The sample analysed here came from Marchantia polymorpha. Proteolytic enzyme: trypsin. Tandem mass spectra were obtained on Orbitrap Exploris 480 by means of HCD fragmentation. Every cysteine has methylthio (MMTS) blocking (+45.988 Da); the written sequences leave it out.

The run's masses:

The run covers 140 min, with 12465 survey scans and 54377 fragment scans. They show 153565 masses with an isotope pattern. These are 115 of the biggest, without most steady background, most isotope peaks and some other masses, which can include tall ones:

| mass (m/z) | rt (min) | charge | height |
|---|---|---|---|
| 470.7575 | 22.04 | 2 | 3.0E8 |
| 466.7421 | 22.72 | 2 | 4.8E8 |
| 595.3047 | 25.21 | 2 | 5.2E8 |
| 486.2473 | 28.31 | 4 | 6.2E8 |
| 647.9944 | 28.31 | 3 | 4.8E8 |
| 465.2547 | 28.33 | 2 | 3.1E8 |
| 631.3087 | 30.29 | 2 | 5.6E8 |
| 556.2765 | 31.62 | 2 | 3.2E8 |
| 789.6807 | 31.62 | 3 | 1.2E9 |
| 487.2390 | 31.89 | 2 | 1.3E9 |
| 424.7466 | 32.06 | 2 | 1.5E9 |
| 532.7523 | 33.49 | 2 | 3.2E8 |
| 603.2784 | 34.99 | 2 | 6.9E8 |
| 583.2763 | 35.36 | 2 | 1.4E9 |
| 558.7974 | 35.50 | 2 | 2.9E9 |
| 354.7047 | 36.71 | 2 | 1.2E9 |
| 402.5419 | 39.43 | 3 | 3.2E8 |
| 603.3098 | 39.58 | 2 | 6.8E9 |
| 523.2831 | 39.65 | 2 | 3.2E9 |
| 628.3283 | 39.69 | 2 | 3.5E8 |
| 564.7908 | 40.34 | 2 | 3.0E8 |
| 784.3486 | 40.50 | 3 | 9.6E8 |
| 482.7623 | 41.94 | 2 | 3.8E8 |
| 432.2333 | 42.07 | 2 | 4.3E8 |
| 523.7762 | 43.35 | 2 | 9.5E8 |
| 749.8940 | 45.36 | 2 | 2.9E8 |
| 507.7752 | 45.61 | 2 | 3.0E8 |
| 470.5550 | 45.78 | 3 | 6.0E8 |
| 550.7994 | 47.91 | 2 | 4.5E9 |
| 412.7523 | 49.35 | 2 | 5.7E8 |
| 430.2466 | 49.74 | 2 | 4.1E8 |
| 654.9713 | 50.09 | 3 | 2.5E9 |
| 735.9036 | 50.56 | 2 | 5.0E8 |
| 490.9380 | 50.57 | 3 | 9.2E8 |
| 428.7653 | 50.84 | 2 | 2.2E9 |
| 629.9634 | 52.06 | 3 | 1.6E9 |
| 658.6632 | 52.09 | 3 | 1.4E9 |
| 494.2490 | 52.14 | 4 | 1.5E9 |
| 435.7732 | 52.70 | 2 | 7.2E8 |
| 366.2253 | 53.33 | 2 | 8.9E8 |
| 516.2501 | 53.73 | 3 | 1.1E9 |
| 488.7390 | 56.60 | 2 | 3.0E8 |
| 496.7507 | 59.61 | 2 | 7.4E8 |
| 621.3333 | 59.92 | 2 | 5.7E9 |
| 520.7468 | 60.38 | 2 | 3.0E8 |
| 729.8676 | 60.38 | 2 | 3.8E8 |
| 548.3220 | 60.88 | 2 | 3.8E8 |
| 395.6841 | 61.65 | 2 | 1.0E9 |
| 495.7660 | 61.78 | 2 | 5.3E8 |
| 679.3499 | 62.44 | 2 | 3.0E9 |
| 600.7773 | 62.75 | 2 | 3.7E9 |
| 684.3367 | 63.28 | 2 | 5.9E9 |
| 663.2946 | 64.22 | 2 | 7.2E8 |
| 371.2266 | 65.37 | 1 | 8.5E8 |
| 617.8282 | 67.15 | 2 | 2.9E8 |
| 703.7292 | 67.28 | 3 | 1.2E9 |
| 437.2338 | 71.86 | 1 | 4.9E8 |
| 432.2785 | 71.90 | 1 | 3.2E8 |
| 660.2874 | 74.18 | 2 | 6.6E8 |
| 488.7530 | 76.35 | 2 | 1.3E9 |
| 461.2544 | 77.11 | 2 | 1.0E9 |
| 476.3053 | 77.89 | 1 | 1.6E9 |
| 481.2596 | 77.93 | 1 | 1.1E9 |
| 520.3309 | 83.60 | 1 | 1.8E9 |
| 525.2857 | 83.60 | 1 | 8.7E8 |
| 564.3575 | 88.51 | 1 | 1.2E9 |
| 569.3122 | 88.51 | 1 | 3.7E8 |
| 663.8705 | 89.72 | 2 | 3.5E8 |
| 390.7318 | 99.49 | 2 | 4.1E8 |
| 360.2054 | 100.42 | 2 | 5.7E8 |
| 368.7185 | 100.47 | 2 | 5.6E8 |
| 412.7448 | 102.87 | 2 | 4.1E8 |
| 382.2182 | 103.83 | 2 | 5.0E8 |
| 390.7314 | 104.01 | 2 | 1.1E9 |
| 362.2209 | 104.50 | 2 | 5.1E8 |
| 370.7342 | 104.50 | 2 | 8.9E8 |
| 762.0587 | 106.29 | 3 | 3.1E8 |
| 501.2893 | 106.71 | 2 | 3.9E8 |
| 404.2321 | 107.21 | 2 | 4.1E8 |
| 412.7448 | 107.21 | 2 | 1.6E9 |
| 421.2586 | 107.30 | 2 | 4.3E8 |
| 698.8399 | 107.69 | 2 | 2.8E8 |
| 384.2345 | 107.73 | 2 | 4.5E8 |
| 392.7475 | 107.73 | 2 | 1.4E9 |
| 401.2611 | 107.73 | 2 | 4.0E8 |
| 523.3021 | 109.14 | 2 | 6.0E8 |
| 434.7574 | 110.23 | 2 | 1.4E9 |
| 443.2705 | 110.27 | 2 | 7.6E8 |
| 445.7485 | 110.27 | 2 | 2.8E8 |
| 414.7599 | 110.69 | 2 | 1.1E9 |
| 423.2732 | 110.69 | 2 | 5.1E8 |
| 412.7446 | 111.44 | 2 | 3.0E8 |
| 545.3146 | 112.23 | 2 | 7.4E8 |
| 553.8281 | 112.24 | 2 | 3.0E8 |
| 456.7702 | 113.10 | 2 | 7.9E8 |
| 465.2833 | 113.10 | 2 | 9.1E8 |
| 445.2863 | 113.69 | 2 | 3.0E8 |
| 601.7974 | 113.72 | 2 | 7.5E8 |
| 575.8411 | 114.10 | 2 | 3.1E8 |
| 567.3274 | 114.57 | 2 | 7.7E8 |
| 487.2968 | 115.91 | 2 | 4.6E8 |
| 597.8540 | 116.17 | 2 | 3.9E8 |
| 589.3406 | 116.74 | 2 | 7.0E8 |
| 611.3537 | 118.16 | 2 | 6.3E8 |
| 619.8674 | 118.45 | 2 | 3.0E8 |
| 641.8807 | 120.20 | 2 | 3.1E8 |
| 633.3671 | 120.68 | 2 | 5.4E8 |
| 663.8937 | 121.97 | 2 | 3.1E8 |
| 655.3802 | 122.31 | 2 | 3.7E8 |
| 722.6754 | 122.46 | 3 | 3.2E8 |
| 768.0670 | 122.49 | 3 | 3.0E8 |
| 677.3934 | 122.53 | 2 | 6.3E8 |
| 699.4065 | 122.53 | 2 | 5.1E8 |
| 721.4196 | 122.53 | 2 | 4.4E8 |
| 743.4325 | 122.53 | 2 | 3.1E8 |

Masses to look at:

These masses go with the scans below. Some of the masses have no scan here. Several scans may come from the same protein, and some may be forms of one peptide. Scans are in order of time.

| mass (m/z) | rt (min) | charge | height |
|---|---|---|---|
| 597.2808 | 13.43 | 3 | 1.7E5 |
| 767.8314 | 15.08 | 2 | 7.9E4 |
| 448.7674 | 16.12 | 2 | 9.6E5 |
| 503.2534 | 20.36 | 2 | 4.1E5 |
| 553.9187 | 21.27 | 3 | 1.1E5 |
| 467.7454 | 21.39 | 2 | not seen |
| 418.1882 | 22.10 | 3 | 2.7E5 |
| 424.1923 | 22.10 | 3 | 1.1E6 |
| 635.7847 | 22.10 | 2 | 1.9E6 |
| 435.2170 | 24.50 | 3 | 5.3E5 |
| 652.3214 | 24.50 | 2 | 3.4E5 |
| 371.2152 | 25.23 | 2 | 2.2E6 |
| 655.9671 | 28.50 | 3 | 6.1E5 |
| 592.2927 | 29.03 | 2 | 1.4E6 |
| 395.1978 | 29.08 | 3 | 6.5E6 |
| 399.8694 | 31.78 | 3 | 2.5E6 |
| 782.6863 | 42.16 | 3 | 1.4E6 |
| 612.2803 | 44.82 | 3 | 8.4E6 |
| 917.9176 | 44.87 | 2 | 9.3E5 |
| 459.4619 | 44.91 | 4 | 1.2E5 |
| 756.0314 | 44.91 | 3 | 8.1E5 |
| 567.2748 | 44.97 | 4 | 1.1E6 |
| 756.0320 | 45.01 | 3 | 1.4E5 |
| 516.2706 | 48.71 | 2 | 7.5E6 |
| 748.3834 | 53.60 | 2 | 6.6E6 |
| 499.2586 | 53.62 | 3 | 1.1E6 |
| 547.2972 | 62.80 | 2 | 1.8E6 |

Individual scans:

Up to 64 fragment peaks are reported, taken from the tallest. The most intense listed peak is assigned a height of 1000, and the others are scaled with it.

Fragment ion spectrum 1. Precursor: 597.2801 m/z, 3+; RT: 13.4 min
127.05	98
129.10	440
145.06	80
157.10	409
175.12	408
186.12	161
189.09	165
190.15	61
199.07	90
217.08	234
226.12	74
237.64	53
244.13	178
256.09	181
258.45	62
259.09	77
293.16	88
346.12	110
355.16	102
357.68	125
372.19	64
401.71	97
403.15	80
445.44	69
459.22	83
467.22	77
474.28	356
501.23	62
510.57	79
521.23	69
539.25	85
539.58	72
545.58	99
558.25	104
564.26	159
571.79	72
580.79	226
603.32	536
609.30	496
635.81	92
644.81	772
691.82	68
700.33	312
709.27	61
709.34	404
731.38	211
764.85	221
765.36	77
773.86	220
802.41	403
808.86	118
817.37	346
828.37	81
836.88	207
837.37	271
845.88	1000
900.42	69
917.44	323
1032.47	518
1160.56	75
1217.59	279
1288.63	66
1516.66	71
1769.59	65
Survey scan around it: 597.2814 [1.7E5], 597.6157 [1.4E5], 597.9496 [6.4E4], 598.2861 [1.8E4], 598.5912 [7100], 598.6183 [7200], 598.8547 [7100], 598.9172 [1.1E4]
Assignment: VGSEEAGKDDAQEGNKR (firm, 99%)
Annotated peaks: internal GS-H2O at 127.05, a2 at 129.10, internal GS at 145.06, b2 at 157.10, y1 at 175.12, internal GK at 186.12, internal SE-CO at 189.09, internal SE-H2O at 199.07, internal SE at 217.08, b3-H2O at 226.12, y4²⁺ at 237.64, b3 at 244.13, internal EE at 259.09, y5-H2O²⁺ at 293.16, internal SEE at 346.12, b4-H2O at 355.16, y6-NH3²⁺ at 357.68, internal AGKD at 372.19, y7²⁺ at 401.71, internal GSEE at 403.15, y8²⁺ at 459.22, y4 at 474.28, b11-H2O²⁺ at 521.23, y16³⁺ at 564.26, y10-H2O²⁺ at 571.79, y10²⁺ at 580.79, y5 at 603.32, y11²⁺ at 609.30, y12-H2O²⁺ at 635.81, y12²⁺ at 644.81, y13-H2O²⁺ at 700.33, y13²⁺ at 709.34, y6 at 731.38, y14-H2O²⁺ at 764.85, y14²⁺ at 773.86, y7 at 802.41, y15-NH3²⁺ at 808.86, y15²⁺ at 817.37, y16-H2O²⁺ at 836.88, y16-NH3²⁺ at 837.37, y16²⁺ at 845.88, y8-NH3 at 900.42, y8 at 917.44, y9 at 1032.47, y10 at 1160.56, y11 at 1217.59, y12 at 1288.63

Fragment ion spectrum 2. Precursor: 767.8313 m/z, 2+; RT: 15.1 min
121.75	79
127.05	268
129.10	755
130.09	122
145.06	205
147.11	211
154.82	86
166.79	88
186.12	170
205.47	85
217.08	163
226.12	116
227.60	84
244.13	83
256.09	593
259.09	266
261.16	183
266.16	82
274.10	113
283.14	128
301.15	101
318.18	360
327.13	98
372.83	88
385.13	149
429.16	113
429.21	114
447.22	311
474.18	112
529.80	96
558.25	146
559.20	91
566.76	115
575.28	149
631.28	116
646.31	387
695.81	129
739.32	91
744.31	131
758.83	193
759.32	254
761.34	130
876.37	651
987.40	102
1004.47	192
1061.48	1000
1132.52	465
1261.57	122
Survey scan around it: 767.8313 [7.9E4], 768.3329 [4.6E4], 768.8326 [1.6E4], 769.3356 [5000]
Assignment: GSEEAGKDDAQEGNK (firm, 99%)
Annotated peaks: b2-H2O at 127.05, y1-H2O at 129.10, y1-NH3 at 130.09, b2 at 145.06, y1 at 147.11, internal GK at 186.12, internal SE at 217.08, y2-NH3 at 244.13, b3-H2O at 256.09, internal EE at 259.09, y2 at 261.16, b3 at 274.10, y3-NH3 at 301.15, y3 at 318.18, b4-H2O at 385.13, y4-H2O at 429.21, y4 at 447.22, b5 at 474.18, y5-NH3 at 558.25, y11²⁺ at 566.76, y5 at 575.28, y12²⁺ at 631.28, y6 at 646.31, y13²⁺ at 695.81, y14²⁺ at 739.32, y7-NH3 at 744.31, precursor-H2O²⁺ at 758.83, precursor-NH3²⁺ at 759.32, y7 at 761.34, y8 at 876.37, y10 at 1061.48, y11 at 1132.52, y12 at 1261.57

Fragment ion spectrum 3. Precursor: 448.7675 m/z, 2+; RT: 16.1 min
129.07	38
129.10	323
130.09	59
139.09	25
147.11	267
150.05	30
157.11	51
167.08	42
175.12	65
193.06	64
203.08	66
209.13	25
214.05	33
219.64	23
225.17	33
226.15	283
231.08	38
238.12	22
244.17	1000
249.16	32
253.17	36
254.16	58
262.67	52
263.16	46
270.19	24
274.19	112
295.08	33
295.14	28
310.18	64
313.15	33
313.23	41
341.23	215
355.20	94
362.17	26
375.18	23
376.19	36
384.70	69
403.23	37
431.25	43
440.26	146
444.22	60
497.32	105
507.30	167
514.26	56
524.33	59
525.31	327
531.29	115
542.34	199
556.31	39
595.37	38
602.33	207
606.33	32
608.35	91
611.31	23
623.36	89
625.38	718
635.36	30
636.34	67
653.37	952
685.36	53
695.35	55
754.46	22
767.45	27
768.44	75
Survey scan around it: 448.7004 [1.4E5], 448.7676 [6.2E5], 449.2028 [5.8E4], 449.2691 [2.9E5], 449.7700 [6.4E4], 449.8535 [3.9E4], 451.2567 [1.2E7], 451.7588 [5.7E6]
Assignment: RLAPSQPK (firm, 99%)
Annotated peaks: y1-H2O at 129.10, y1-NH3 at 130.09, y1 at 147.11, b4²⁺ at 219.64, y2-H2O at 226.15, y2 at 244.17, b2-NH3 at 253.17, b5-H2O²⁺ at 254.16, b5²⁺ at 263.16, b2 at 270.19, internal PSQ-H2O at 295.14, internal PSQ at 313.15, a3 at 313.23, b3 at 341.23, y3-NH3 at 355.20, precursor-NH3²⁺ at 440.26, a5 at 497.32, b5-H2O at 507.30, b5 at 525.31, y5 at 556.31, a6 at 625.38, b6-H2O at 635.36, b6-NH3 at 636.34, b6 at 653.37

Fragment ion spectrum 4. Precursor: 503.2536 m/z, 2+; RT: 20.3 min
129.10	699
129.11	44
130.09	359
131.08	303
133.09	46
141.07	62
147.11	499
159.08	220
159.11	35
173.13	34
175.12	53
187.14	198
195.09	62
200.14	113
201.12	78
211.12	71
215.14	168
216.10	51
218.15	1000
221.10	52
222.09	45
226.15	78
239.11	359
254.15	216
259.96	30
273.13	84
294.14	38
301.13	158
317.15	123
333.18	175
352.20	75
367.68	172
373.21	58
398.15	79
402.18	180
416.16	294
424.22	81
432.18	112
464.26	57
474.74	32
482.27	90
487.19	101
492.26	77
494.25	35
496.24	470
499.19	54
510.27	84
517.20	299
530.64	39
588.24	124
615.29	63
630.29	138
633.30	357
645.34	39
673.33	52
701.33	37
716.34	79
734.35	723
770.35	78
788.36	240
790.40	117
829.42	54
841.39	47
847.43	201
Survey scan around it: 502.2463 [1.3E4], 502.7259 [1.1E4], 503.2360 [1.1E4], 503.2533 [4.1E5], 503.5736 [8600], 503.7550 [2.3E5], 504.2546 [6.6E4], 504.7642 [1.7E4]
Assignment: GTITHYDAK (firm, 99%)
Annotated peaks: y1-H2O at 129.10, y1-NH3 at 130.09, a2 at 131.08, b2-H2O at 141.07, y1 at 147.11, b2 at 159.08, internal TI-CO at 187.14, y2-H2O at 200.14, y2-NH3 at 201.12, internal TH-CO at 211.12, internal TI at 215.14, y2 at 218.15, internal TH-H2O at 221.10, internal TH at 239.11, b3-H2O at 254.15, internal HY-CO at 273.13, internal HY at 301.13, y5²⁺ at 317.15, y3 at 333.18, internal ITH at 352.20, y6²⁺ at 367.68, b4 at 373.21, internal THY at 402.18, internal HYD at 416.16, y7²⁺ at 424.22, y8²⁺ at 474.74, a5 at 482.27, internal HYDA at 487.19, b5-H2O at 492.26, precursor-H2O²⁺ at 494.25, y4 at 496.24, b5 at 510.27, internal THYD at 517.20, y5-H2O at 615.29, y5 at 633.30, a6 at 645.34, b6 at 673.33, y6-H2O at 716.34, y6 at 734.35, b7-H2O at 770.35, b7 at 788.36, y7-H2O at 829.42, y7 at 847.43

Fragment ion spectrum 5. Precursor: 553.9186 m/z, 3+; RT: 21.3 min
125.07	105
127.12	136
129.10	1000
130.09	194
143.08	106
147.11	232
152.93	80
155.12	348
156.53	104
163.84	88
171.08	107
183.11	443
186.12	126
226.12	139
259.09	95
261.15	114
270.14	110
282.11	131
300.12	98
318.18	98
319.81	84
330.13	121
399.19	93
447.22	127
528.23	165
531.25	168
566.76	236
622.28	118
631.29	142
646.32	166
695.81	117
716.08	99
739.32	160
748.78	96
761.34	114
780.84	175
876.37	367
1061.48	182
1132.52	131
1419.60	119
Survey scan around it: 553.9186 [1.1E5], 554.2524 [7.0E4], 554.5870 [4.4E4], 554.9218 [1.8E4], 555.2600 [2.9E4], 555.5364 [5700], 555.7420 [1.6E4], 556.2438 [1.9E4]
Relative to scan 2, this peptide measures about 125.09 Da heavier. Recurring here: scan 2's y7, y8, y10, y11, y11²⁺, y12²⁺, y13²⁺ and y14²⁺. Shifted by that mass: that scan's b2 to 270.14 (b3 here), b3 to 399.19 (b4 here).
Assignment: (+26)-VGSEEAGKDDAQEGNK (fair, 65%)
Annotated peaks: y1-H2O at 129.10, y1-NH3 at 130.09, y1 at 147.11, a2 at 155.12, b2 at 183.11, internal GK at 186.12, internal EE at 259.09, y2 at 261.15, b3 at 270.14, y3 at 318.18, internal EEA at 330.13, b4 at 399.19, y4 at 447.22, b5 at 528.23, y10²⁺ at 531.25, y11²⁺ at 566.76, y12-H2O²⁺ at 622.28, y12²⁺ at 631.29, y6 at 646.32, y13²⁺ at 695.81, y14²⁺ at 739.32, y7 at 761.34, y8 at 876.37, y10 at 1061.48, y11 at 1132.52

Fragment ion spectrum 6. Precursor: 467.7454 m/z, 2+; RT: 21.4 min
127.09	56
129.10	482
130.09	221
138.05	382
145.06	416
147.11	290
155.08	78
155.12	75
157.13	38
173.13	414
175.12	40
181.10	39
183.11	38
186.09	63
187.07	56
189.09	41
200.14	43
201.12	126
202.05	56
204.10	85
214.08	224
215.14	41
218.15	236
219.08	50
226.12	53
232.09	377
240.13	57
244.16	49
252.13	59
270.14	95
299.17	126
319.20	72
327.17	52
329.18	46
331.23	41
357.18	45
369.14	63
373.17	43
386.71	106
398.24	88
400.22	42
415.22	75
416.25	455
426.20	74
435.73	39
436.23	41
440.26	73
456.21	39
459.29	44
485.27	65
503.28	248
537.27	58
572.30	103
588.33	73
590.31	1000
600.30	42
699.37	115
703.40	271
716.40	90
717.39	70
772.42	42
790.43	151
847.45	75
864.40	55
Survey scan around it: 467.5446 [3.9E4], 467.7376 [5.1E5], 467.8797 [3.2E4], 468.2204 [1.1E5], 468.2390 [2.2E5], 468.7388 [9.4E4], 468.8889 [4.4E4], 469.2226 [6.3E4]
Assignment: SGSLSSPTAK (firm, 99%)
Annotated peaks: y1-H2O at 129.10, y1-NH3 at 130.09, b2 at 145.06, y1 at 147.11, y2-H2O at 200.14, y2-NH3 at 201.12, a3 at 204.10, b3-H2O at 214.08, y2 at 218.15, b3 at 232.09, internal PTA-H2O at 252.13, internal PTA at 270.14, y3 at 319.20, b4-H2O at 327.17, internal SPTA at 357.18, internal SSPT at 373.17, y8-H2O²⁺ at 386.71, y4-H2O at 398.24, y9-H2O²⁺ at 415.22, y4 at 416.25, y5-H2O at 485.27, y5 at 503.28, y6-H2O at 572.30, y6 at 590.31, y7 at 703.40, y8-H2O at 772.42, y8 at 790.43, y9 at 847.45

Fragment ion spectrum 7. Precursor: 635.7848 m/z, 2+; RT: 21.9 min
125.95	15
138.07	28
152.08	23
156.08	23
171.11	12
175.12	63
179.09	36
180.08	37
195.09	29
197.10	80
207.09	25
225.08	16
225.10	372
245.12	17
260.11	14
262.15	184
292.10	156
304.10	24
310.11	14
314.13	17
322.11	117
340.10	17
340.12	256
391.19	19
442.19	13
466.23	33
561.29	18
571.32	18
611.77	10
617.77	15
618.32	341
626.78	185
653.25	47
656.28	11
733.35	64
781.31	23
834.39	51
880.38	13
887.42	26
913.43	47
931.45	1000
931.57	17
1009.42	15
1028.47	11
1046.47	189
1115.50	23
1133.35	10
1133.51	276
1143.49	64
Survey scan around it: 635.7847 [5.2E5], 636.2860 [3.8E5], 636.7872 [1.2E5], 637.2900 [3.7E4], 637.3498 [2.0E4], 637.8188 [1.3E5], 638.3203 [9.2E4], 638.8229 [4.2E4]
Assignment: HSDPTDGAVESR (firm, 99%)
Annotated peaks: internal AV at 171.11, y1 at 175.12, a2 at 197.10, b2-H2O at 207.09, b2 at 225.10, y2-NH3 at 245.12, y2 at 262.15, internal DPT at 314.13, b3-H2O at 322.11, b3 at 340.12, y3 at 391.19, internal PTDGA at 442.19, y9²⁺ at 466.23, y5 at 561.29, y6 at 618.32, precursor-H2O²⁺ at 626.78, b6 at 653.25, y7 at 733.35, b8 at 781.31, y8 at 834.39, b9 at 880.38, y9-H2O at 913.43, y9 at 931.45, b10 at 1009.42, y10-H2O at 1028.47, y10 at 1046.47, y11-H2O at 1115.50, y11 at 1133.51

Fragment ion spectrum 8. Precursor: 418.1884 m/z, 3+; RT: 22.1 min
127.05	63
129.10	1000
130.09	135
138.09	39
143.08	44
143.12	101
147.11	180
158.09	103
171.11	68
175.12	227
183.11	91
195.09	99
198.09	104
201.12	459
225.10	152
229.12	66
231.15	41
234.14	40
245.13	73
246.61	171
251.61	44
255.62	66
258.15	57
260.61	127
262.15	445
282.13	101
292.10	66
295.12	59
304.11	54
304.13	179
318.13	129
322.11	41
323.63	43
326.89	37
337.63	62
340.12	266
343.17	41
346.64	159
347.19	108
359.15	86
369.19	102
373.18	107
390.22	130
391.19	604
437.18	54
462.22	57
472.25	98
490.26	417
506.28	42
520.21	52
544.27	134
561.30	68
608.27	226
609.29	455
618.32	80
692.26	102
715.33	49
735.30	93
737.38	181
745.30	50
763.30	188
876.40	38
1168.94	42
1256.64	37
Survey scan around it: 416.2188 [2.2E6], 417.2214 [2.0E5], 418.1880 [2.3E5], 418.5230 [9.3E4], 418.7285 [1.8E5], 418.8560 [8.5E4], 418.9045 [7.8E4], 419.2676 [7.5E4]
Compared with scan 7, the neutral mass is about 18.01 Da lighter. Recurring here: that scan's b2, b3, y1, y2, y3, y5 and y6. Shifted by that mass: that scan's b8 to 763.30.
Assignment: HSDPT(-h2o)DGAVESR (tentative, 60%); or HSDPTD(-h2o)GAVESR (speculative, 30%)
The site of the modification is ambiguous.
Annotated peaks (first sequence): internal AV-CO at 143.12, y1-NH3 at 158.09, internal AV at 171.11, y1 at 175.12, internal VE-CO at 201.12, b2 at 225.10, internal VE at 229.12, y2-NH3 at 245.13, b5-H2O²⁺ at 251.61, b5²⁺ at 260.61, y2 at 262.15, b6²⁺ at 318.13, b3-H2O at 322.11, b7-H2O²⁺ at 337.63, b3 at 340.12, b7²⁺ at 346.64, y3-H2O at 373.18, y3 at 391.19, b4 at 437.18, y4-H2O at 472.25, y4 at 490.26, b5 at 520.21, y5-NH3 at 544.27, y5 at 561.30, y6 at 618.32, b7 at 692.26, y7-H2O at 715.33, a8 at 735.30, b8 at 763.30

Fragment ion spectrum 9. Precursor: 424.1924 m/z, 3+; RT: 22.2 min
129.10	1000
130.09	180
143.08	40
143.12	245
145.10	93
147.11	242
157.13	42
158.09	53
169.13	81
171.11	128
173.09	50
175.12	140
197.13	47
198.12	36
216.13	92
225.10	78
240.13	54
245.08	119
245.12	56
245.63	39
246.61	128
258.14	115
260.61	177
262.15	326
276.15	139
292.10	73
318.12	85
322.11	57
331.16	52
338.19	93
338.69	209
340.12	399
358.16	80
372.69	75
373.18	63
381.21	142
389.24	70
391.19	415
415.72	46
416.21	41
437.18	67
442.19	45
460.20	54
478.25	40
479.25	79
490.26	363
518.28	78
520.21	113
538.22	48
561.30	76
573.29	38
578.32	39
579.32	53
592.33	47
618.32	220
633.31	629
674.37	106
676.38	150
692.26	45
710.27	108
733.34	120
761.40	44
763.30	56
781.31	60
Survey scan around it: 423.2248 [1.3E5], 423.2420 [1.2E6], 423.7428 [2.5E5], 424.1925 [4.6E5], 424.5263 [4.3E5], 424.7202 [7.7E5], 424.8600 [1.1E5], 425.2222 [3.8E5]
The same neutral mass as scan 7, at another charge and at about the same time. The peaks in common include scan 7's b2, b3, b8, y1, y2, y3, y5 and y6.
Assignment: HSDPTDGAVESR (firm, 99%)
Annotated peaks: y1-NH3 at 158.09, y1 at 175.12, b2 at 225.10, y2-NH3 at 245.12, y4²⁺ at 245.63, b5-H2O²⁺ at 260.61, y2 at 262.15, b6-H2O²⁺ at 318.12, b3-H2O at 322.11, b3 at 340.12, y3-H2O at 373.18, y3 at 391.19, b4 at 437.18, internal PTDGA at 442.19, y4 at 490.26, b5-H2O at 520.21, b5 at 538.22, y5 at 561.30, y6 at 618.32, b7-H2O at 692.26, b7 at 710.27, b8-H2O at 763.30, b8 at 781.31
Probable second peptide in the scan: SKDEIEK [z=2] - y1 at 147.11, b2 at 216.13, y2 at 276.15, b3 at 331.16, y3 at 389.24, b4 at 460.20, y4 at 518.28, b5 at 573.29, y5 at 633.31, y6 at 761.40

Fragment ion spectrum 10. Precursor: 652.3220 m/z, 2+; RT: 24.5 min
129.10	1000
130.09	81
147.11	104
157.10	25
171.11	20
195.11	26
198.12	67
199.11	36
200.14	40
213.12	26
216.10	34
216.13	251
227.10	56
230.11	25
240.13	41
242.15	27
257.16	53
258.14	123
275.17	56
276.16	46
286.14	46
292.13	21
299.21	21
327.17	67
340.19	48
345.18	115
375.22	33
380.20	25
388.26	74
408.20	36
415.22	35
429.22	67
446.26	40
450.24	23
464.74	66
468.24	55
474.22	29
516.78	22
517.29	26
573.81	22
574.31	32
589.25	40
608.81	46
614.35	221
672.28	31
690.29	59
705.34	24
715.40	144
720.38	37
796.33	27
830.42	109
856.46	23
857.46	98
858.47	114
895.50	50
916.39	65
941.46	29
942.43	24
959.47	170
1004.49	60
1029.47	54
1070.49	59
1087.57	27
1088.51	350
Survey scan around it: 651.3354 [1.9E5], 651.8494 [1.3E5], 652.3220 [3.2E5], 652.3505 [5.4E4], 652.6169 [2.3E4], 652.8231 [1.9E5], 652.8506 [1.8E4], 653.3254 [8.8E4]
Assignment: SKEEDTPELQK (firm, 99%)
Annotated peaks: y1-H2O at 129.10, y1-NH3 at 130.09, y1 at 147.11, b2-H2O at 198.12, b2-NH3 at 199.11, b2 at 216.13, internal PE at 227.10, internal LQ at 242.15, y2-H2O at 257.16, y2-NH3 at 258.14, y2 at 275.17, b3-H2O at 327.17, internal PEL at 340.19, b3 at 345.18, y3 at 388.26, internal PELQ at 468.24, b4 at 474.22, y4 at 517.29, b5 at 589.25, y10²⁺ at 608.81, y5 at 614.35, b6-H2O at 672.28, b6 at 690.29, y6 at 715.40, y7 at 830.42, b8 at 916.39, y8-H2O at 941.46, y8-NH3 at 942.43, y8 at 959.47, b9 at 1029.47, y9-H2O at 1070.49, y9 at 1088.51

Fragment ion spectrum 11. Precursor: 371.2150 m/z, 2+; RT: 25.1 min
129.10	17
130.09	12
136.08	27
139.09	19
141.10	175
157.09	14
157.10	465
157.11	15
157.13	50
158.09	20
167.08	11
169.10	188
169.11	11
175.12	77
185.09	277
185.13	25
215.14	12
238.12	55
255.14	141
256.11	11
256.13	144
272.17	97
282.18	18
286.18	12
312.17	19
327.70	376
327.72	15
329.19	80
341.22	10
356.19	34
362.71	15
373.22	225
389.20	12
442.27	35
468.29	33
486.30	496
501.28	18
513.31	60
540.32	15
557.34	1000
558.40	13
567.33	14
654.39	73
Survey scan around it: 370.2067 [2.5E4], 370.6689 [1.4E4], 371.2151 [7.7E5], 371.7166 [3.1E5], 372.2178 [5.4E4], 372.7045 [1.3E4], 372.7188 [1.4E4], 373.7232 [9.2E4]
Assignment: SPAITPR (firm, 99%)
Annotated peaks: internal PA-CO at 141.10, a2 at 157.10, internal AI-CO at 157.13, y1-NH3 at 158.09, b2-H2O at 167.08, internal PA at 169.10, y1 at 175.12, b2 at 185.09, internal AI at 185.13, internal IT at 215.14, b3-H2O at 238.12, y2-NH3 at 255.14, b3 at 256.13, y2 at 272.17, internal PAI at 282.18, internal AIT at 286.18, y6²⁺ at 327.70, y3-NH3 at 356.19, y3 at 373.22, y4-H2O at 468.29, y4 at 486.30, y5-NH3 at 540.32, y5 at 557.34, y6 at 654.39

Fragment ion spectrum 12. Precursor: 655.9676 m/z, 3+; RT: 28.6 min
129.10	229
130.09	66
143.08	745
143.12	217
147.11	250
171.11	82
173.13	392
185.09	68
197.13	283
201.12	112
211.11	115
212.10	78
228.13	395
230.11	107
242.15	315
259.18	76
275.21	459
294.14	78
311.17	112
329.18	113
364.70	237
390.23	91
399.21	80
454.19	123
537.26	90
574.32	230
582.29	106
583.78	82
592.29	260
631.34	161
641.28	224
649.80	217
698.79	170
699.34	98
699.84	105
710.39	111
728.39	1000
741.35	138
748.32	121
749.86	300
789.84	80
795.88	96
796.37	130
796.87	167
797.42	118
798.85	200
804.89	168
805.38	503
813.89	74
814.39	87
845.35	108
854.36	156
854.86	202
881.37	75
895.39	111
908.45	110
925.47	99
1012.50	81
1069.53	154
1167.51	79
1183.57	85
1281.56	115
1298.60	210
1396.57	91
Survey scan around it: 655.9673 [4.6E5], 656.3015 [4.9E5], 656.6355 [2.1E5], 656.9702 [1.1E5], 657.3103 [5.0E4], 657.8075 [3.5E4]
Assignment: AAVQTVDNGSQS(ph)PGPSDKK (firm, 99%)
Annotated peaks: y1-H2O at 129.10, y1-NH3 at 130.09, b2 at 143.08, internal AV-CO at 143.12, y1 at 147.11, internal AV at 171.11, internal TV-CO at 173.13, internal PS at 185.09, internal TV at 201.12, internal QT-H2O at 212.10, internal VQ at 228.13, internal QT at 230.11, b3 at 242.15, y2 at 275.21, internal VQT-H2O at 311.17, internal VQT at 329.18, y7²⁺ at 364.70, y3 at 390.23, y8-H3PO4²⁺ at 399.21, internal PGPSD at 454.19, y5 at 574.32, internal PGPSDK at 582.29, y12-H3PO4²⁺ at 592.29, y6 at 631.34, y13-H3PO4²⁺ at 649.80, y13²⁺ at 698.79, y14-H3PO4²⁺ at 699.34, y14-H3PO4²⁺+i at 699.84, y7-H2O at 710.39, y7 at 728.39, y14²⁺ at 748.32, y15-H3PO4²⁺ at 749.86, y15-H2O²⁺ at 789.84, y8-H3PO4 at 797.42, y15²⁺ at 798.85, y16-H3PO4²⁺ at 813.89, y16-H3PO4²⁺+i at 814.39, y16-NH3²⁺ at 854.36, y16-NH3²⁺+i at 854.86, y8 at 895.39, y9-H3PO4 at 925.47, y10-H3PO4 at 1012.50, y11-H3PO4 at 1069.53, y11 at 1167.51, y12-H3PO4 at 1183.57, y13-H3PO4 at 1298.60, y13 at 1396.57

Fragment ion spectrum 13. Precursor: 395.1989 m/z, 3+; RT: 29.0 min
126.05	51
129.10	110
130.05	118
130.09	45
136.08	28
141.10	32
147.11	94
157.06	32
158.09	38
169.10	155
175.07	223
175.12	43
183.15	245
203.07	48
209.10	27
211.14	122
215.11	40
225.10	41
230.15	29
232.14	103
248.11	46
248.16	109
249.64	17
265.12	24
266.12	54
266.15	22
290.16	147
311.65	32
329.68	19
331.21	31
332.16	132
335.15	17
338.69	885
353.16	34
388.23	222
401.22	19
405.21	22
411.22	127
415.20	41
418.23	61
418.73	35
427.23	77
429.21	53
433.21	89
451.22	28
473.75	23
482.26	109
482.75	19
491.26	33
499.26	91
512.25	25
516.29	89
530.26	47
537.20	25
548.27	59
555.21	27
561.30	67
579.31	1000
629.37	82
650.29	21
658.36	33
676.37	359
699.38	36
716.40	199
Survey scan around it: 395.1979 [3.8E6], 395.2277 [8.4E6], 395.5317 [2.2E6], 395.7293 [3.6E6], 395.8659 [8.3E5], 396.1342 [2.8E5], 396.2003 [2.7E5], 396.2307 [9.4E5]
Assignment: DSGAHSLQGVGR (firm, 99%)
Annotated peaks: y1-NH3 at 158.09, a2 at 175.07, y1 at 175.12, b2 at 203.07, y2-NH3 at 215.11, y2 at 232.14, internal GAH at 266.12, y3 at 331.21, internal SGAH at 353.16, y4 at 388.23, y8-H2O²⁺ at 418.23, y8-NH3²⁺ at 418.73, y8²⁺ at 427.23, y10-H2O²⁺ at 482.26, y10-NH3²⁺ at 482.75, y10²⁺ at 491.26, y5-NH3 at 499.26, y5 at 516.29, b6-H2O at 537.20, b6 at 555.21, y6 at 629.37, b7-H2O at 650.29, y7-NH3 at 699.38, y7 at 716.40

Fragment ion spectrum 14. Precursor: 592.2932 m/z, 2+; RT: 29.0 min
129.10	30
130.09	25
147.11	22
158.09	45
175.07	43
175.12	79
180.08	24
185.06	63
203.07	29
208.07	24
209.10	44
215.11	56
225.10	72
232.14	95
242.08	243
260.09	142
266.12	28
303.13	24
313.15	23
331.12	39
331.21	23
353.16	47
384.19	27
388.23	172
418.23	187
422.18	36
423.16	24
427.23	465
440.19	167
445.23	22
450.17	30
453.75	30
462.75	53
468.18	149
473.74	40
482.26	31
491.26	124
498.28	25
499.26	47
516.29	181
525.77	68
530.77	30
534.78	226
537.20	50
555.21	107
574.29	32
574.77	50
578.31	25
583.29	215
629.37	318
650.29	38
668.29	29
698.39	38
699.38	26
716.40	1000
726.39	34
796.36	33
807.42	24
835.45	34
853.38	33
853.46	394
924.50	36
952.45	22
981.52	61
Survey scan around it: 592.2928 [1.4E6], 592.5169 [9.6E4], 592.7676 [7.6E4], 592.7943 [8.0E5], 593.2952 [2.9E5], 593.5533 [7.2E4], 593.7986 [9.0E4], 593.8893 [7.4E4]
Same neutral mass as scan 13, in a different charge state and at about the same time. The peaks in common include scan 13's y2, y3, y4, y5, y6, y7, y8²⁺ and y10²⁺.
Assignment: DSGAHSLQGVGR (firm, 99%)
Annotated peaks: y1-NH3 at 158.09, a2 at 175.07, y1 at 175.12, b2-H2O at 185.06, b2 at 203.07, internal AH at 209.10, y2-NH3 at 215.11, internal HS at 225.10, y2 at 232.14, b3-H2O at 242.08, b3 at 260.09, internal GAH at 266.12, a4 at 303.13, b4 at 331.12, y3 at 331.21, internal SGAH at 353.16, y4 at 388.23, y8-H2O²⁺ at 418.23, y8²⁺ at 427.23, a5 at 440.19, b5-H2O at 450.17, y9-H2O²⁺ at 453.75, y9²⁺ at 462.75, b5 at 468.18, y10-H2O²⁺ at 482.26, y10²⁺ at 491.26, y5-NH3 at 499.26, y5 at 516.29, y11-H2O²⁺ at 525.77, y11²⁺ at 534.78, b6-H2O at 537.20, b6 at 555.21, precursor-H2O²⁺ at 583.29, y6 at 629.37, b7-H2O at 650.29, b7 at 668.29, y7-H2O at 698.39, y7-NH3 at 699.38, y7 at 716.40, b8 at 796.36, y8-H2O at 835.45, b9 at 853.38, y8 at 853.46, y9 at 924.50, b10 at 952.45, y10 at 981.52

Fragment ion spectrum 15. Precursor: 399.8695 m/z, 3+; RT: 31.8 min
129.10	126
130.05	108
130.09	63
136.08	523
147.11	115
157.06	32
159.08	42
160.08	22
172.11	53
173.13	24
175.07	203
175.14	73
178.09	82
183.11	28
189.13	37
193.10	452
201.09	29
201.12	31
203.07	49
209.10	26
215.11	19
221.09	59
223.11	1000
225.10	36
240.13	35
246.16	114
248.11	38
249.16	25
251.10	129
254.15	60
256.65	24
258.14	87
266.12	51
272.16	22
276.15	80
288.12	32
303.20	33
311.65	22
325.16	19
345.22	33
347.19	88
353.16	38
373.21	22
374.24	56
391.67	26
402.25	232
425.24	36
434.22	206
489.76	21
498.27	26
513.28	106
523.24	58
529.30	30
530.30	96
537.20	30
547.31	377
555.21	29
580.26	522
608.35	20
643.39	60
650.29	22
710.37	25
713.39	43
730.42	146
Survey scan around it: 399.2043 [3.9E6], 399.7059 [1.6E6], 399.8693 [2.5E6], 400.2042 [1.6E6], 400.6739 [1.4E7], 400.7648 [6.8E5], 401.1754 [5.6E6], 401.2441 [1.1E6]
Against scan 13, the neutral mass is about 14.01 Da heavier. Shared peaks include scan 13's b2 and b6. Shifted by that mass: scan 13's y1 to 189.13, y2 to 246.16, y3 to 345.22, y4 to 402.25, y5 to 530.30.
Assignment: DSGAHSLQGVGR(me) (good, 90%)
Annotated peaks: y1-NH3 at 172.11, a2 at 175.07, y1 at 189.13, b2 at 203.07, y2 at 246.16, internal GAH at 266.12, y3 at 345.22, internal SGAH at 353.16, y4 at 402.25, y8-H2O²⁺ at 425.24, y10-NH3²⁺ at 489.76, y10²⁺ at 498.27, y5-NH3 at 513.28, y5 at 530.30, b6-H2O at 537.20, b6 at 555.21, y6 at 643.39, b7-H2O at 650.29, y7-NH3 at 713.39, y7 at 730.42

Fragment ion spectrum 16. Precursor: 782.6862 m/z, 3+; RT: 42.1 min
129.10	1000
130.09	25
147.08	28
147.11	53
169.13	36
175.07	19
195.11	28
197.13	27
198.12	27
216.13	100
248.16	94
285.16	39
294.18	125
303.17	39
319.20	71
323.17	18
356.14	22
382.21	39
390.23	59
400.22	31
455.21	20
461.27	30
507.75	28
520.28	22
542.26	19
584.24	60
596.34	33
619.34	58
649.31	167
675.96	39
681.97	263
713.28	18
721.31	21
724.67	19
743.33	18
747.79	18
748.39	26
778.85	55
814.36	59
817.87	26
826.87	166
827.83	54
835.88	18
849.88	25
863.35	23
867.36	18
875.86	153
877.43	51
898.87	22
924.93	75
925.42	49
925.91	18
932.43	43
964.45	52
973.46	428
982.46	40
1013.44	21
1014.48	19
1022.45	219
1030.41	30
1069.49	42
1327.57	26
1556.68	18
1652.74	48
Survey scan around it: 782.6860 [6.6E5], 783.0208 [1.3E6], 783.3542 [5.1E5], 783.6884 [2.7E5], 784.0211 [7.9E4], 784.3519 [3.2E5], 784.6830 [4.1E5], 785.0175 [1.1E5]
Assignment: SSKPPVPEEVEHS(ph)EDSAAAATK (good, 90%)
Annotated peaks: y1-H2O at 129.10, y1-NH3 at 130.09, a2 at 147.08, y1 at 147.11, internal PV-CO at 169.13, b2 at 175.07, internal PP at 195.11, internal PV at 197.13, internal SK-H2O at 198.12, internal SK at 216.13, y2 at 248.16, b3-H2O at 285.16, internal PPV at 294.18, b3 at 303.17, y3 at 319.20, internal PEE at 356.14, b4-H2O at 382.21, y4 at 390.23, b4 at 400.22, internal VPEE at 455.21, y5 at 461.27, internal PPVPE at 520.28, y11²⁺ at 584.24, b6 at 596.34, y7 at 619.34, y13-H3PO4²⁺ at 649.31, y19³⁺ at 681.97, internal PEEVEH at 721.31, y20³⁺ at 724.67, y16-H3PO4²⁺ at 826.87, y16²⁺ at 875.86, b16-H2O²⁺ at 898.87, y18-H3PO4²⁺ at 924.93, y10-H3PO4 at 932.43, y19-H3PO4²⁺ at 973.46, y19-H2O²⁺ at 1013.44, y19²⁺ at 1022.45, y10 at 1030.41, y11-H3PO4 at 1069.49, y16-H3PO4 at 1652.74

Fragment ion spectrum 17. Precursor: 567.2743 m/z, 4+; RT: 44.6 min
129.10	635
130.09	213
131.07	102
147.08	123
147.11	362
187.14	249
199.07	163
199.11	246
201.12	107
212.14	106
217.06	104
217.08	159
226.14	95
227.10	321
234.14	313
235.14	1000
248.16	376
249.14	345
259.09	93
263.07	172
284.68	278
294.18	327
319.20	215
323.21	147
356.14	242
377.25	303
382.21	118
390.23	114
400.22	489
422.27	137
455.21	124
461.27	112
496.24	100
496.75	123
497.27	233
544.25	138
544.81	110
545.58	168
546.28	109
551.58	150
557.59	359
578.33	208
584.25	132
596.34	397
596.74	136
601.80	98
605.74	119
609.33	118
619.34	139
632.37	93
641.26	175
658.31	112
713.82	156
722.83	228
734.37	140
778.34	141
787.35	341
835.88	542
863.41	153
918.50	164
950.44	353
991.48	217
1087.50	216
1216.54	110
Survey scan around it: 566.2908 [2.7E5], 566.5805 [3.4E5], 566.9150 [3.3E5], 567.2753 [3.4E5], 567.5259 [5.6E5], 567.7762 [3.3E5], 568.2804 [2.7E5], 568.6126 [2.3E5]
Against scan 16, this peptide measures about 79.97 Da lighter. Recurring here: scan 16's b4, b6, y1, y2, y3, y4, y5 and y7. Moved by the same mass, divided by the ion's charge: scan 16's y10 to 950.44, y11²⁺ to 544.25, y16²⁺ to 835.88.
Assignment: SSKPPVPEEVEHSEDSAAAATK (firm, 99%)
Annotated peaks: y1-H2O at 129.10, y1-NH3 at 130.09, a2 at 147.08, y1 at 147.11, internal SE-H2O at 199.07, internal PE-CO at 199.11, internal SE at 217.08, internal PE at 227.10, y2 at 248.16, b5²⁺ at 249.14, internal EE at 259.09, internal PPV at 294.18, y3 at 319.20, internal KPP at 323.21, internal PEE at 356.14, b4-H2O at 382.21, y4 at 390.23, b4 at 400.22, internal KPPV at 422.27, internal VPEE at 455.21, y5 at 461.27, b5 at 497.27, y11²⁺ at 544.25, y16³⁺ at 557.59, b6-H2O at 578.33, internal PEEVE at 584.25, b6 at 596.34, y7 at 619.34, y13²⁺ at 658.31, y14-H2O²⁺ at 713.82, y14²⁺ at 722.83, y8 at 734.37, y15-H2O²⁺ at 778.34, y15²⁺ at 787.35, y16²⁺ at 835.88, y9 at 863.41, y10 at 950.44, y11 at 1087.50, y12 at 1216.54

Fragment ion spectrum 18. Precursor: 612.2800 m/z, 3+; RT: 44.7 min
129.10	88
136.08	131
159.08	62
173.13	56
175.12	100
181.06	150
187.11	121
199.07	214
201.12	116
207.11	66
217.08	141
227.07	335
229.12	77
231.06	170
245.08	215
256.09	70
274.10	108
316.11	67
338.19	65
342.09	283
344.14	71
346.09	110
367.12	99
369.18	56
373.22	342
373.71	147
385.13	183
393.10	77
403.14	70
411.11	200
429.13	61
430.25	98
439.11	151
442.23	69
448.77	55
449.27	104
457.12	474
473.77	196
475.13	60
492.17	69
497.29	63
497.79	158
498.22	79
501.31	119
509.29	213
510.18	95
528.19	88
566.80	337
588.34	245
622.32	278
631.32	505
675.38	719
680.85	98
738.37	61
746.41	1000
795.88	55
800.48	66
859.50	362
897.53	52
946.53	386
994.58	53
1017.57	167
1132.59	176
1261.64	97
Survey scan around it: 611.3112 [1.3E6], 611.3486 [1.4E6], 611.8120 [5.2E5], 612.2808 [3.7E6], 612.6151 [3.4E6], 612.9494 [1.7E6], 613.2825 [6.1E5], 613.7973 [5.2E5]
Assignment: EDDDVEDASLASSKPTR (firm, 99%)
Annotated peaks: internal AS at 159.08, internal SL-CO at 173.13, y1 at 175.12, internal SL at 201.12, a2 at 217.08, b2-H2O at 227.07, internal VE at 229.12, internal DD at 231.06, b2 at 245.08, internal DAS-H2O at 256.09, internal DAS at 274.10, internal EDA at 316.11, y6²⁺ at 338.19, b3-H2O at 342.09, internal DVE at 344.14, internal DDD at 346.09, y3 at 373.22, y7²⁺ at 373.71, internal EDAS at 403.14, y8²⁺ at 430.25, b4-H2O at 457.12, y9²⁺ at 473.77, b4 at 475.13, y4 at 501.31, y10²⁺ at 509.29, y11²⁺ at 566.80, y5 at 588.34, y12-H2O²⁺ at 622.32, y12²⁺ at 631.32, y6 at 675.38, y13²⁺ at 680.85, y14²⁺ at 738.37, y7 at 746.41, y15²⁺ at 795.88, y8 at 859.50, y9 at 946.53, y10 at 1017.57, y11 at 1132.59, y12 at 1261.64

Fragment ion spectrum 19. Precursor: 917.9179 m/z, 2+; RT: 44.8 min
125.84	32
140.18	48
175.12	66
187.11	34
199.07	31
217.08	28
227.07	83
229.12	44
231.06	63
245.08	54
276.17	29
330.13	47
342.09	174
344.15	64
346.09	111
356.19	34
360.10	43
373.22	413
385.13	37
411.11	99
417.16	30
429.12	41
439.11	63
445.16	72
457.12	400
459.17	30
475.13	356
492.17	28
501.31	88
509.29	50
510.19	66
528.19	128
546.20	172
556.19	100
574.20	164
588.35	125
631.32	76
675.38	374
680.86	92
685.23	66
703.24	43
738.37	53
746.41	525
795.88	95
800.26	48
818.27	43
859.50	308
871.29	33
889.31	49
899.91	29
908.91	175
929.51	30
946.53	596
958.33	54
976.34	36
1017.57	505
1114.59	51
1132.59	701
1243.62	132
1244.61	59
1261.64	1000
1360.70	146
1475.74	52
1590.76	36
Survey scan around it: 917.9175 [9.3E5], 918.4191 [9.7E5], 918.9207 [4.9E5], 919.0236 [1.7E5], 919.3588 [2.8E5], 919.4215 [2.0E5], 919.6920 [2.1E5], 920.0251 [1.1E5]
The same neutral mass as scan 18, at another charge and at about the same time. The peaks in common include scan 18's y10, y10²⁺, y11, y12, y12²⁺, y13²⁺, y14²⁺ and y15²⁺.
Assignment: EDDDVEDASLASSKPTR (firm, 99%)
Annotated peaks: y1 at 175.12, a2 at 217.08, b2-H2O at 227.07, internal VE at 229.12, internal DD at 231.06, b2 at 245.08, y2 at 276.17, internal DDV at 330.13, b3-H2O at 342.09, internal DVE at 344.15, internal DDD at 346.09, y3-NH3 at 356.19, b3 at 360.10, y3 at 373.22, internal DDDV at 445.16, b4-H2O at 457.12, internal DDVE at 459.17, b4 at 475.13, y4 at 501.31, y10²⁺ at 509.29, a5 at 546.20, b5-H2O at 556.19, b5 at 574.20, y5 at 588.35, y12²⁺ at 631.32, y6 at 675.38, y13²⁺ at 680.86, b6-H2O at 685.23, b6 at 703.24, y14²⁺ at 738.37, y7 at 746.41, y15²⁺ at 795.88, b7-H2O at 800.26, b7 at 818.27, y8 at 859.50, b8-H2O at 871.29, b8 at 889.31, precursor-H2O²⁺ at 908.91, y9 at 946.53, b9-H2O at 958.33, b9 at 976.34, y10 at 1017.57, y11-H2O at 1114.59, y11 at 1132.59, y12-H2O at 1243.62, y12-NH3 at 1244.61, y12 at 1261.64, y13 at 1360.70, y14 at 1475.74, y15 at 1590.76

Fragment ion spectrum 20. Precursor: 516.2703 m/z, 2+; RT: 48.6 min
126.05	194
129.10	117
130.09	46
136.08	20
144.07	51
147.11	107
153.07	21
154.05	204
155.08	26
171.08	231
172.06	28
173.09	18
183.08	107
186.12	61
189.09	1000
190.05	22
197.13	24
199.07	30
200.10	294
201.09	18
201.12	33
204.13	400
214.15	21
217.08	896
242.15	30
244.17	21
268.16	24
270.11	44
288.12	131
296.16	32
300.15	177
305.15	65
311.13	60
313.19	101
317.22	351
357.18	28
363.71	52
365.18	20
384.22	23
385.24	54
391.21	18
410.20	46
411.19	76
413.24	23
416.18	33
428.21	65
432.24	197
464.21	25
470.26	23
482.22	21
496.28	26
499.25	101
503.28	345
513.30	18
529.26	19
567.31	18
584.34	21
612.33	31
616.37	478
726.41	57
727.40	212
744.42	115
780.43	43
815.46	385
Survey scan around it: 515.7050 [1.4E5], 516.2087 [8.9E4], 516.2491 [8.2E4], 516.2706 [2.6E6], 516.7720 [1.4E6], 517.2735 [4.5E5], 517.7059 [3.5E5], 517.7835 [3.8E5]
Assignment: SEAQLADIGK (firm, 99%)
Annotated peaks: y1-H2O at 129.10, y1-NH3 at 130.09, y1 at 147.11, internal EA-CO at 173.09, internal EA-H2O at 183.08, y2-H2O at 186.12, a2 at 189.09, b2-H2O at 199.07, internal AQ at 200.10, internal EA at 201.09, y2 at 204.13, internal QL-CO at 214.15, b2 at 217.08, internal QL at 242.15, b3-H2O at 270.11, b3 at 288.12, internal LAD at 300.15, internal AQL at 313.19, y3 at 317.22, internal ADIG at 357.18, y7-H2O²⁺ at 363.71, internal AQLA at 384.22, internal LADI at 413.24, b4 at 416.18, internal QLAD at 428.21, y4 at 432.24, y5 at 503.28, b5 at 529.26, y6 at 616.37, y7-H2O at 726.41, y7-NH3 at 727.40, y7 at 744.42, y8 at 815.46

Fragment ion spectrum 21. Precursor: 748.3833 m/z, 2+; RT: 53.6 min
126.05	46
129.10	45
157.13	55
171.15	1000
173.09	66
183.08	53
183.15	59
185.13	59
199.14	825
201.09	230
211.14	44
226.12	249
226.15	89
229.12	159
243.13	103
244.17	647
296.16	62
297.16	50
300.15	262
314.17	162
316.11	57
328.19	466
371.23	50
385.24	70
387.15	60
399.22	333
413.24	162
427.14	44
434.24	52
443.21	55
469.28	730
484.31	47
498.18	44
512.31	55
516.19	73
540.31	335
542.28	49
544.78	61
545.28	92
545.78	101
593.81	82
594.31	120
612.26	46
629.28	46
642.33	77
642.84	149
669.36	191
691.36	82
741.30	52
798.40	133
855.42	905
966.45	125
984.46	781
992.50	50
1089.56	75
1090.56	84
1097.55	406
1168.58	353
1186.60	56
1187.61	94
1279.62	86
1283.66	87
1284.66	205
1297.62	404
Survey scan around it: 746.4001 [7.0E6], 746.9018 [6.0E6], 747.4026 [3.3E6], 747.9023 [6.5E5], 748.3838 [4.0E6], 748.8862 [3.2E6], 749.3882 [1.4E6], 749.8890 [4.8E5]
Assignment: VVEALEGEEAPQPK (firm, 99%)
Annotated peaks: y1-H2O at 129.10, internal AL-CO at 157.13, a2 at 171.15, internal EA-CO at 173.09, internal EA-H2O at 183.08, internal AL at 185.13, b2 at 199.14, internal EA at 201.09, internal PQ at 226.12, y2-H2O at 226.15, internal VE at 229.12, internal LE at 243.13, y2 at 244.17, internal EAL-H2O at 296.16, internal APQ at 297.16, internal VEA at 300.15, internal EAL at 314.17, internal EGE at 316.11, b3 at 328.19, a4 at 371.23, internal GEEA at 387.15, b4 at 399.22, internal VEAL at 413.24, internal EALE at 443.21, y4 at 469.28, a5 at 484.31, b5 at 512.31, y5 at 540.31, y6 at 669.36, y7 at 798.40, y8 at 855.42, y9-H2O at 966.45, y9 at 984.46, y10 at 1097.55, y11 at 1168.58, y12-H2O at 1279.62, y12 at 1297.62

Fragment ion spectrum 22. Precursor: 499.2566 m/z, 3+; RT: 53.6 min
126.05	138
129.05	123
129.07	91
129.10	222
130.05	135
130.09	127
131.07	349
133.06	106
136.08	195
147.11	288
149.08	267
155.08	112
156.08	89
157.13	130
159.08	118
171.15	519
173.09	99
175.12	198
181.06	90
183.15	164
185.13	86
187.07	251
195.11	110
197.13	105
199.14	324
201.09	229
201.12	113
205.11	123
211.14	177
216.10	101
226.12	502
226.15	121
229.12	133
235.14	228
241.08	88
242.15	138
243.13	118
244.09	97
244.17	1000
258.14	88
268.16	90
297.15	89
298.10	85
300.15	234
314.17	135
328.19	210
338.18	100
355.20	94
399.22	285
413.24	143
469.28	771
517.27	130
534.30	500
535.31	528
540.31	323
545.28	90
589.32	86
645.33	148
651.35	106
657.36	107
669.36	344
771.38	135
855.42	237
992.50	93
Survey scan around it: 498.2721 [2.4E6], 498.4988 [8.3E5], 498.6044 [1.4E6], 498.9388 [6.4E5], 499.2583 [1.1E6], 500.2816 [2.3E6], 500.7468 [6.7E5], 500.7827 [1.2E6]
Same neutral mass as scan 21, in a different charge state and at about the same time. Recurring here: that scan's b2, b3, b4, y2, y4, y5, y6 and y8.
Assignment: VVEALEGEEAPQPK (firm, 99%)
Annotated peaks: y1-H2O at 129.10, y1-NH3 at 130.09, y1 at 147.11, a2 at 171.15, b2 at 199.14, y2-H2O at 226.15, y4²⁺ at 235.14, y2 at 244.17, internal APQ at 297.15, internal VEA at 300.15, internal EAL at 314.17, b3 at 328.19, y3-NH3 at 355.20, b4 at 399.22, internal VEAL at 413.24, y4 at 469.28, y5 at 540.31, y6-H2O at 651.35, y6 at 669.36, y8 at 855.42

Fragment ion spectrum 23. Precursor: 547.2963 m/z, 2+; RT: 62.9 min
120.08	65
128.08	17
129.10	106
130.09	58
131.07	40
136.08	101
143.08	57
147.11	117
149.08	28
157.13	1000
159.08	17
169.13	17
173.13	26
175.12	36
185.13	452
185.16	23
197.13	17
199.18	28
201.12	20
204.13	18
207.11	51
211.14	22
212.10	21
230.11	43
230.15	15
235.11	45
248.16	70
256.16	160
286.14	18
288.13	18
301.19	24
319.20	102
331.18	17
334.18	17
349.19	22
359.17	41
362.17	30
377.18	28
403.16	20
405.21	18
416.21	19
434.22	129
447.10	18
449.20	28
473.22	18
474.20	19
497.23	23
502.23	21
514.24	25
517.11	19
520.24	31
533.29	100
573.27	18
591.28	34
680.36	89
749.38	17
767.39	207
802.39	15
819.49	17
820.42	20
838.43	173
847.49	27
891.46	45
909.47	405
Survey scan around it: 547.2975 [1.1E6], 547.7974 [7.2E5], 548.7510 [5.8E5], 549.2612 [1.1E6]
Assignment: AIAASFVDATK (firm, 99%)
Annotated peaks: immonium F at 120.08, y1-H2O at 129.10, y1-NH3 at 130.09, internal AA at 143.08, y1 at 147.11, a2 at 157.13, internal AS at 159.08, b2 at 185.13, internal SF-CO at 207.11, internal AAS-H2O at 212.10, internal AAS at 230.11, y2-H2O at 230.15, internal SF at 235.11, y2 at 248.16, b3 at 256.16, internal VDA at 286.14, y3-H2O at 301.19, y3 at 319.20, internal SFV at 334.18, internal FVD at 362.17, internal AASF at 377.18, internal ASFV at 405.21, y4-H2O at 416.21, y4 at 434.22, internal SFVD at 449.20, y5 at 533.29, y6 at 680.36, y7-H2O at 749.38, y7 at 767.39, y8-H2O at 820.42, y8 at 838.43, y9-H2O at 891.46, y9 at 909.47

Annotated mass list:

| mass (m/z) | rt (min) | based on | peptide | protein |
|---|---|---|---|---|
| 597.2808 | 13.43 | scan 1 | VGSEEAGKDDAQEGNKR | Tudor domain-containing protein (A0AAF6B0I8) |
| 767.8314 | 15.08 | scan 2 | GSEEAGKDDAQEGNK | Tudor domain-containing protein (A0AAF6B0I8) |
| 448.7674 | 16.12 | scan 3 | RLAPSQPK | Tudor domain-containing protein (A0AAF6B0I8) |
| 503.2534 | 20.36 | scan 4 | GTITHYDAK | Tudor domain-containing protein (A0AAF6B0I8) |
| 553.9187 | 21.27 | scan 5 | (+26)-VGSEEAGKDDAQEGNK (uncertain) | Tudor domain-containing protein (A0AAF6B0I8), if the peptide is right |
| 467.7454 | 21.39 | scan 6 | SGSLSSPTAK | Tudor domain-containing protein (A0AAF6B0I8) |
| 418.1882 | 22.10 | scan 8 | HSDPT(-h2o)DGAVESR (site uncertain) | Tudor domain-containing protein (A0AAF6B0I8) |
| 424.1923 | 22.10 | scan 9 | HSDPTDGAVESR | Tudor domain-containing protein (A0AAF6B0I8) |
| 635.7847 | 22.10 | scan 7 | HSDPTDGAVESR | Tudor domain-containing protein (A0AAF6B0I8) |
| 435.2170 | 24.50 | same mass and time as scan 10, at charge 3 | SKEEDTPELQK | Tudor domain-containing protein (A0AAF6B0I8) |
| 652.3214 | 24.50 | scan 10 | SKEEDTPELQK | Tudor domain-containing protein (A0AAF6B0I8) |
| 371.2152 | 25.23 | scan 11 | SPAITPR | Tudor domain-containing protein (A0AAF6B0I8) |
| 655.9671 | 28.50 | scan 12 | AAVQTVDNGSQS(ph)PGPSDKK | Tudor domain-containing protein (A0AAF6B0I8) |
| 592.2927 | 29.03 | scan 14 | DSGAHSLQGVGR | Tudor domain-containing protein (A0AAF6B0I8) |
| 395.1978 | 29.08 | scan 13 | DSGAHSLQGVGR | Tudor domain-containing protein (A0AAF6B0I8) |
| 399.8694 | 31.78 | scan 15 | DSGAHSLQGVGR(me) | Tudor domain-containing protein (A0AAF6B0I8) |
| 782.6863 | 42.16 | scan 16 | SSKPPVPEEVEHS(ph)EDSAAAATK | Tudor domain-containing protein (A0AAF6B0I8) |
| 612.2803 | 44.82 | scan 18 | EDDDVEDASLASSKPTR | Tudor domain-containing protein (A0AAF6B0I8) |
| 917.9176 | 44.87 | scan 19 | EDDDVEDASLASSKPTR | Tudor domain-containing protein (A0AAF6B0I8) |
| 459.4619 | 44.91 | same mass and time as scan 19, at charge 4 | EDDDVEDASLASSKPTR | Tudor domain-containing protein (A0AAF6B0I8) |
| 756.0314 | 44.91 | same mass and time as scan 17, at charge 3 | SSKPPVPEEVEHSEDSAAAATK | Tudor domain-containing protein (A0AAF6B0I8) |
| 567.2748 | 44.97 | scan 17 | SSKPPVPEEVEHSEDSAAAATK | Tudor domain-containing protein (A0AAF6B0I8) |
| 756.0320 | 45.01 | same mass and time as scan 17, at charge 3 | SSKPPVPEEVEHSEDSAAAATK | Tudor domain-containing protein (A0AAF6B0I8) |
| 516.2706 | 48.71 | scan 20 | SEAQLADIGK | Tudor domain-containing protein (A0AAF6B0I8) |
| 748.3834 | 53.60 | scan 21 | VVEALEGEEAPQPK | Tudor domain-containing protein (A0AAF6B0I8) |
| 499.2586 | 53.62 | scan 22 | VVEALEGEEAPQPK | Tudor domain-containing protein (A0AAF6B0I8) |
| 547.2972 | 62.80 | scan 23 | AIAASFVDATK | Tudor domain-containing protein (A0AAF6B0I8) |

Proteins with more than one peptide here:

- Scans 1, 2, 3, 4, 6, 7, 8, 9, 10, 11, 12, 13, 14, 15, 16, 17, 18, 19, 20, 21, 22 and 23: 15 peptides of Tudor domain-containing protein (Mp_3g13850, A0AAF6B0I8). These scans cover residues 5-22, 511-521, 529-539, 1094-1107, 1175-1203, 1243-1264, 1309-1325, 1332-1338, 1385-1393, 1451-1469, 1479-1490 and 1497-1506 of its 1900 residues. Scan 5 may belong here too.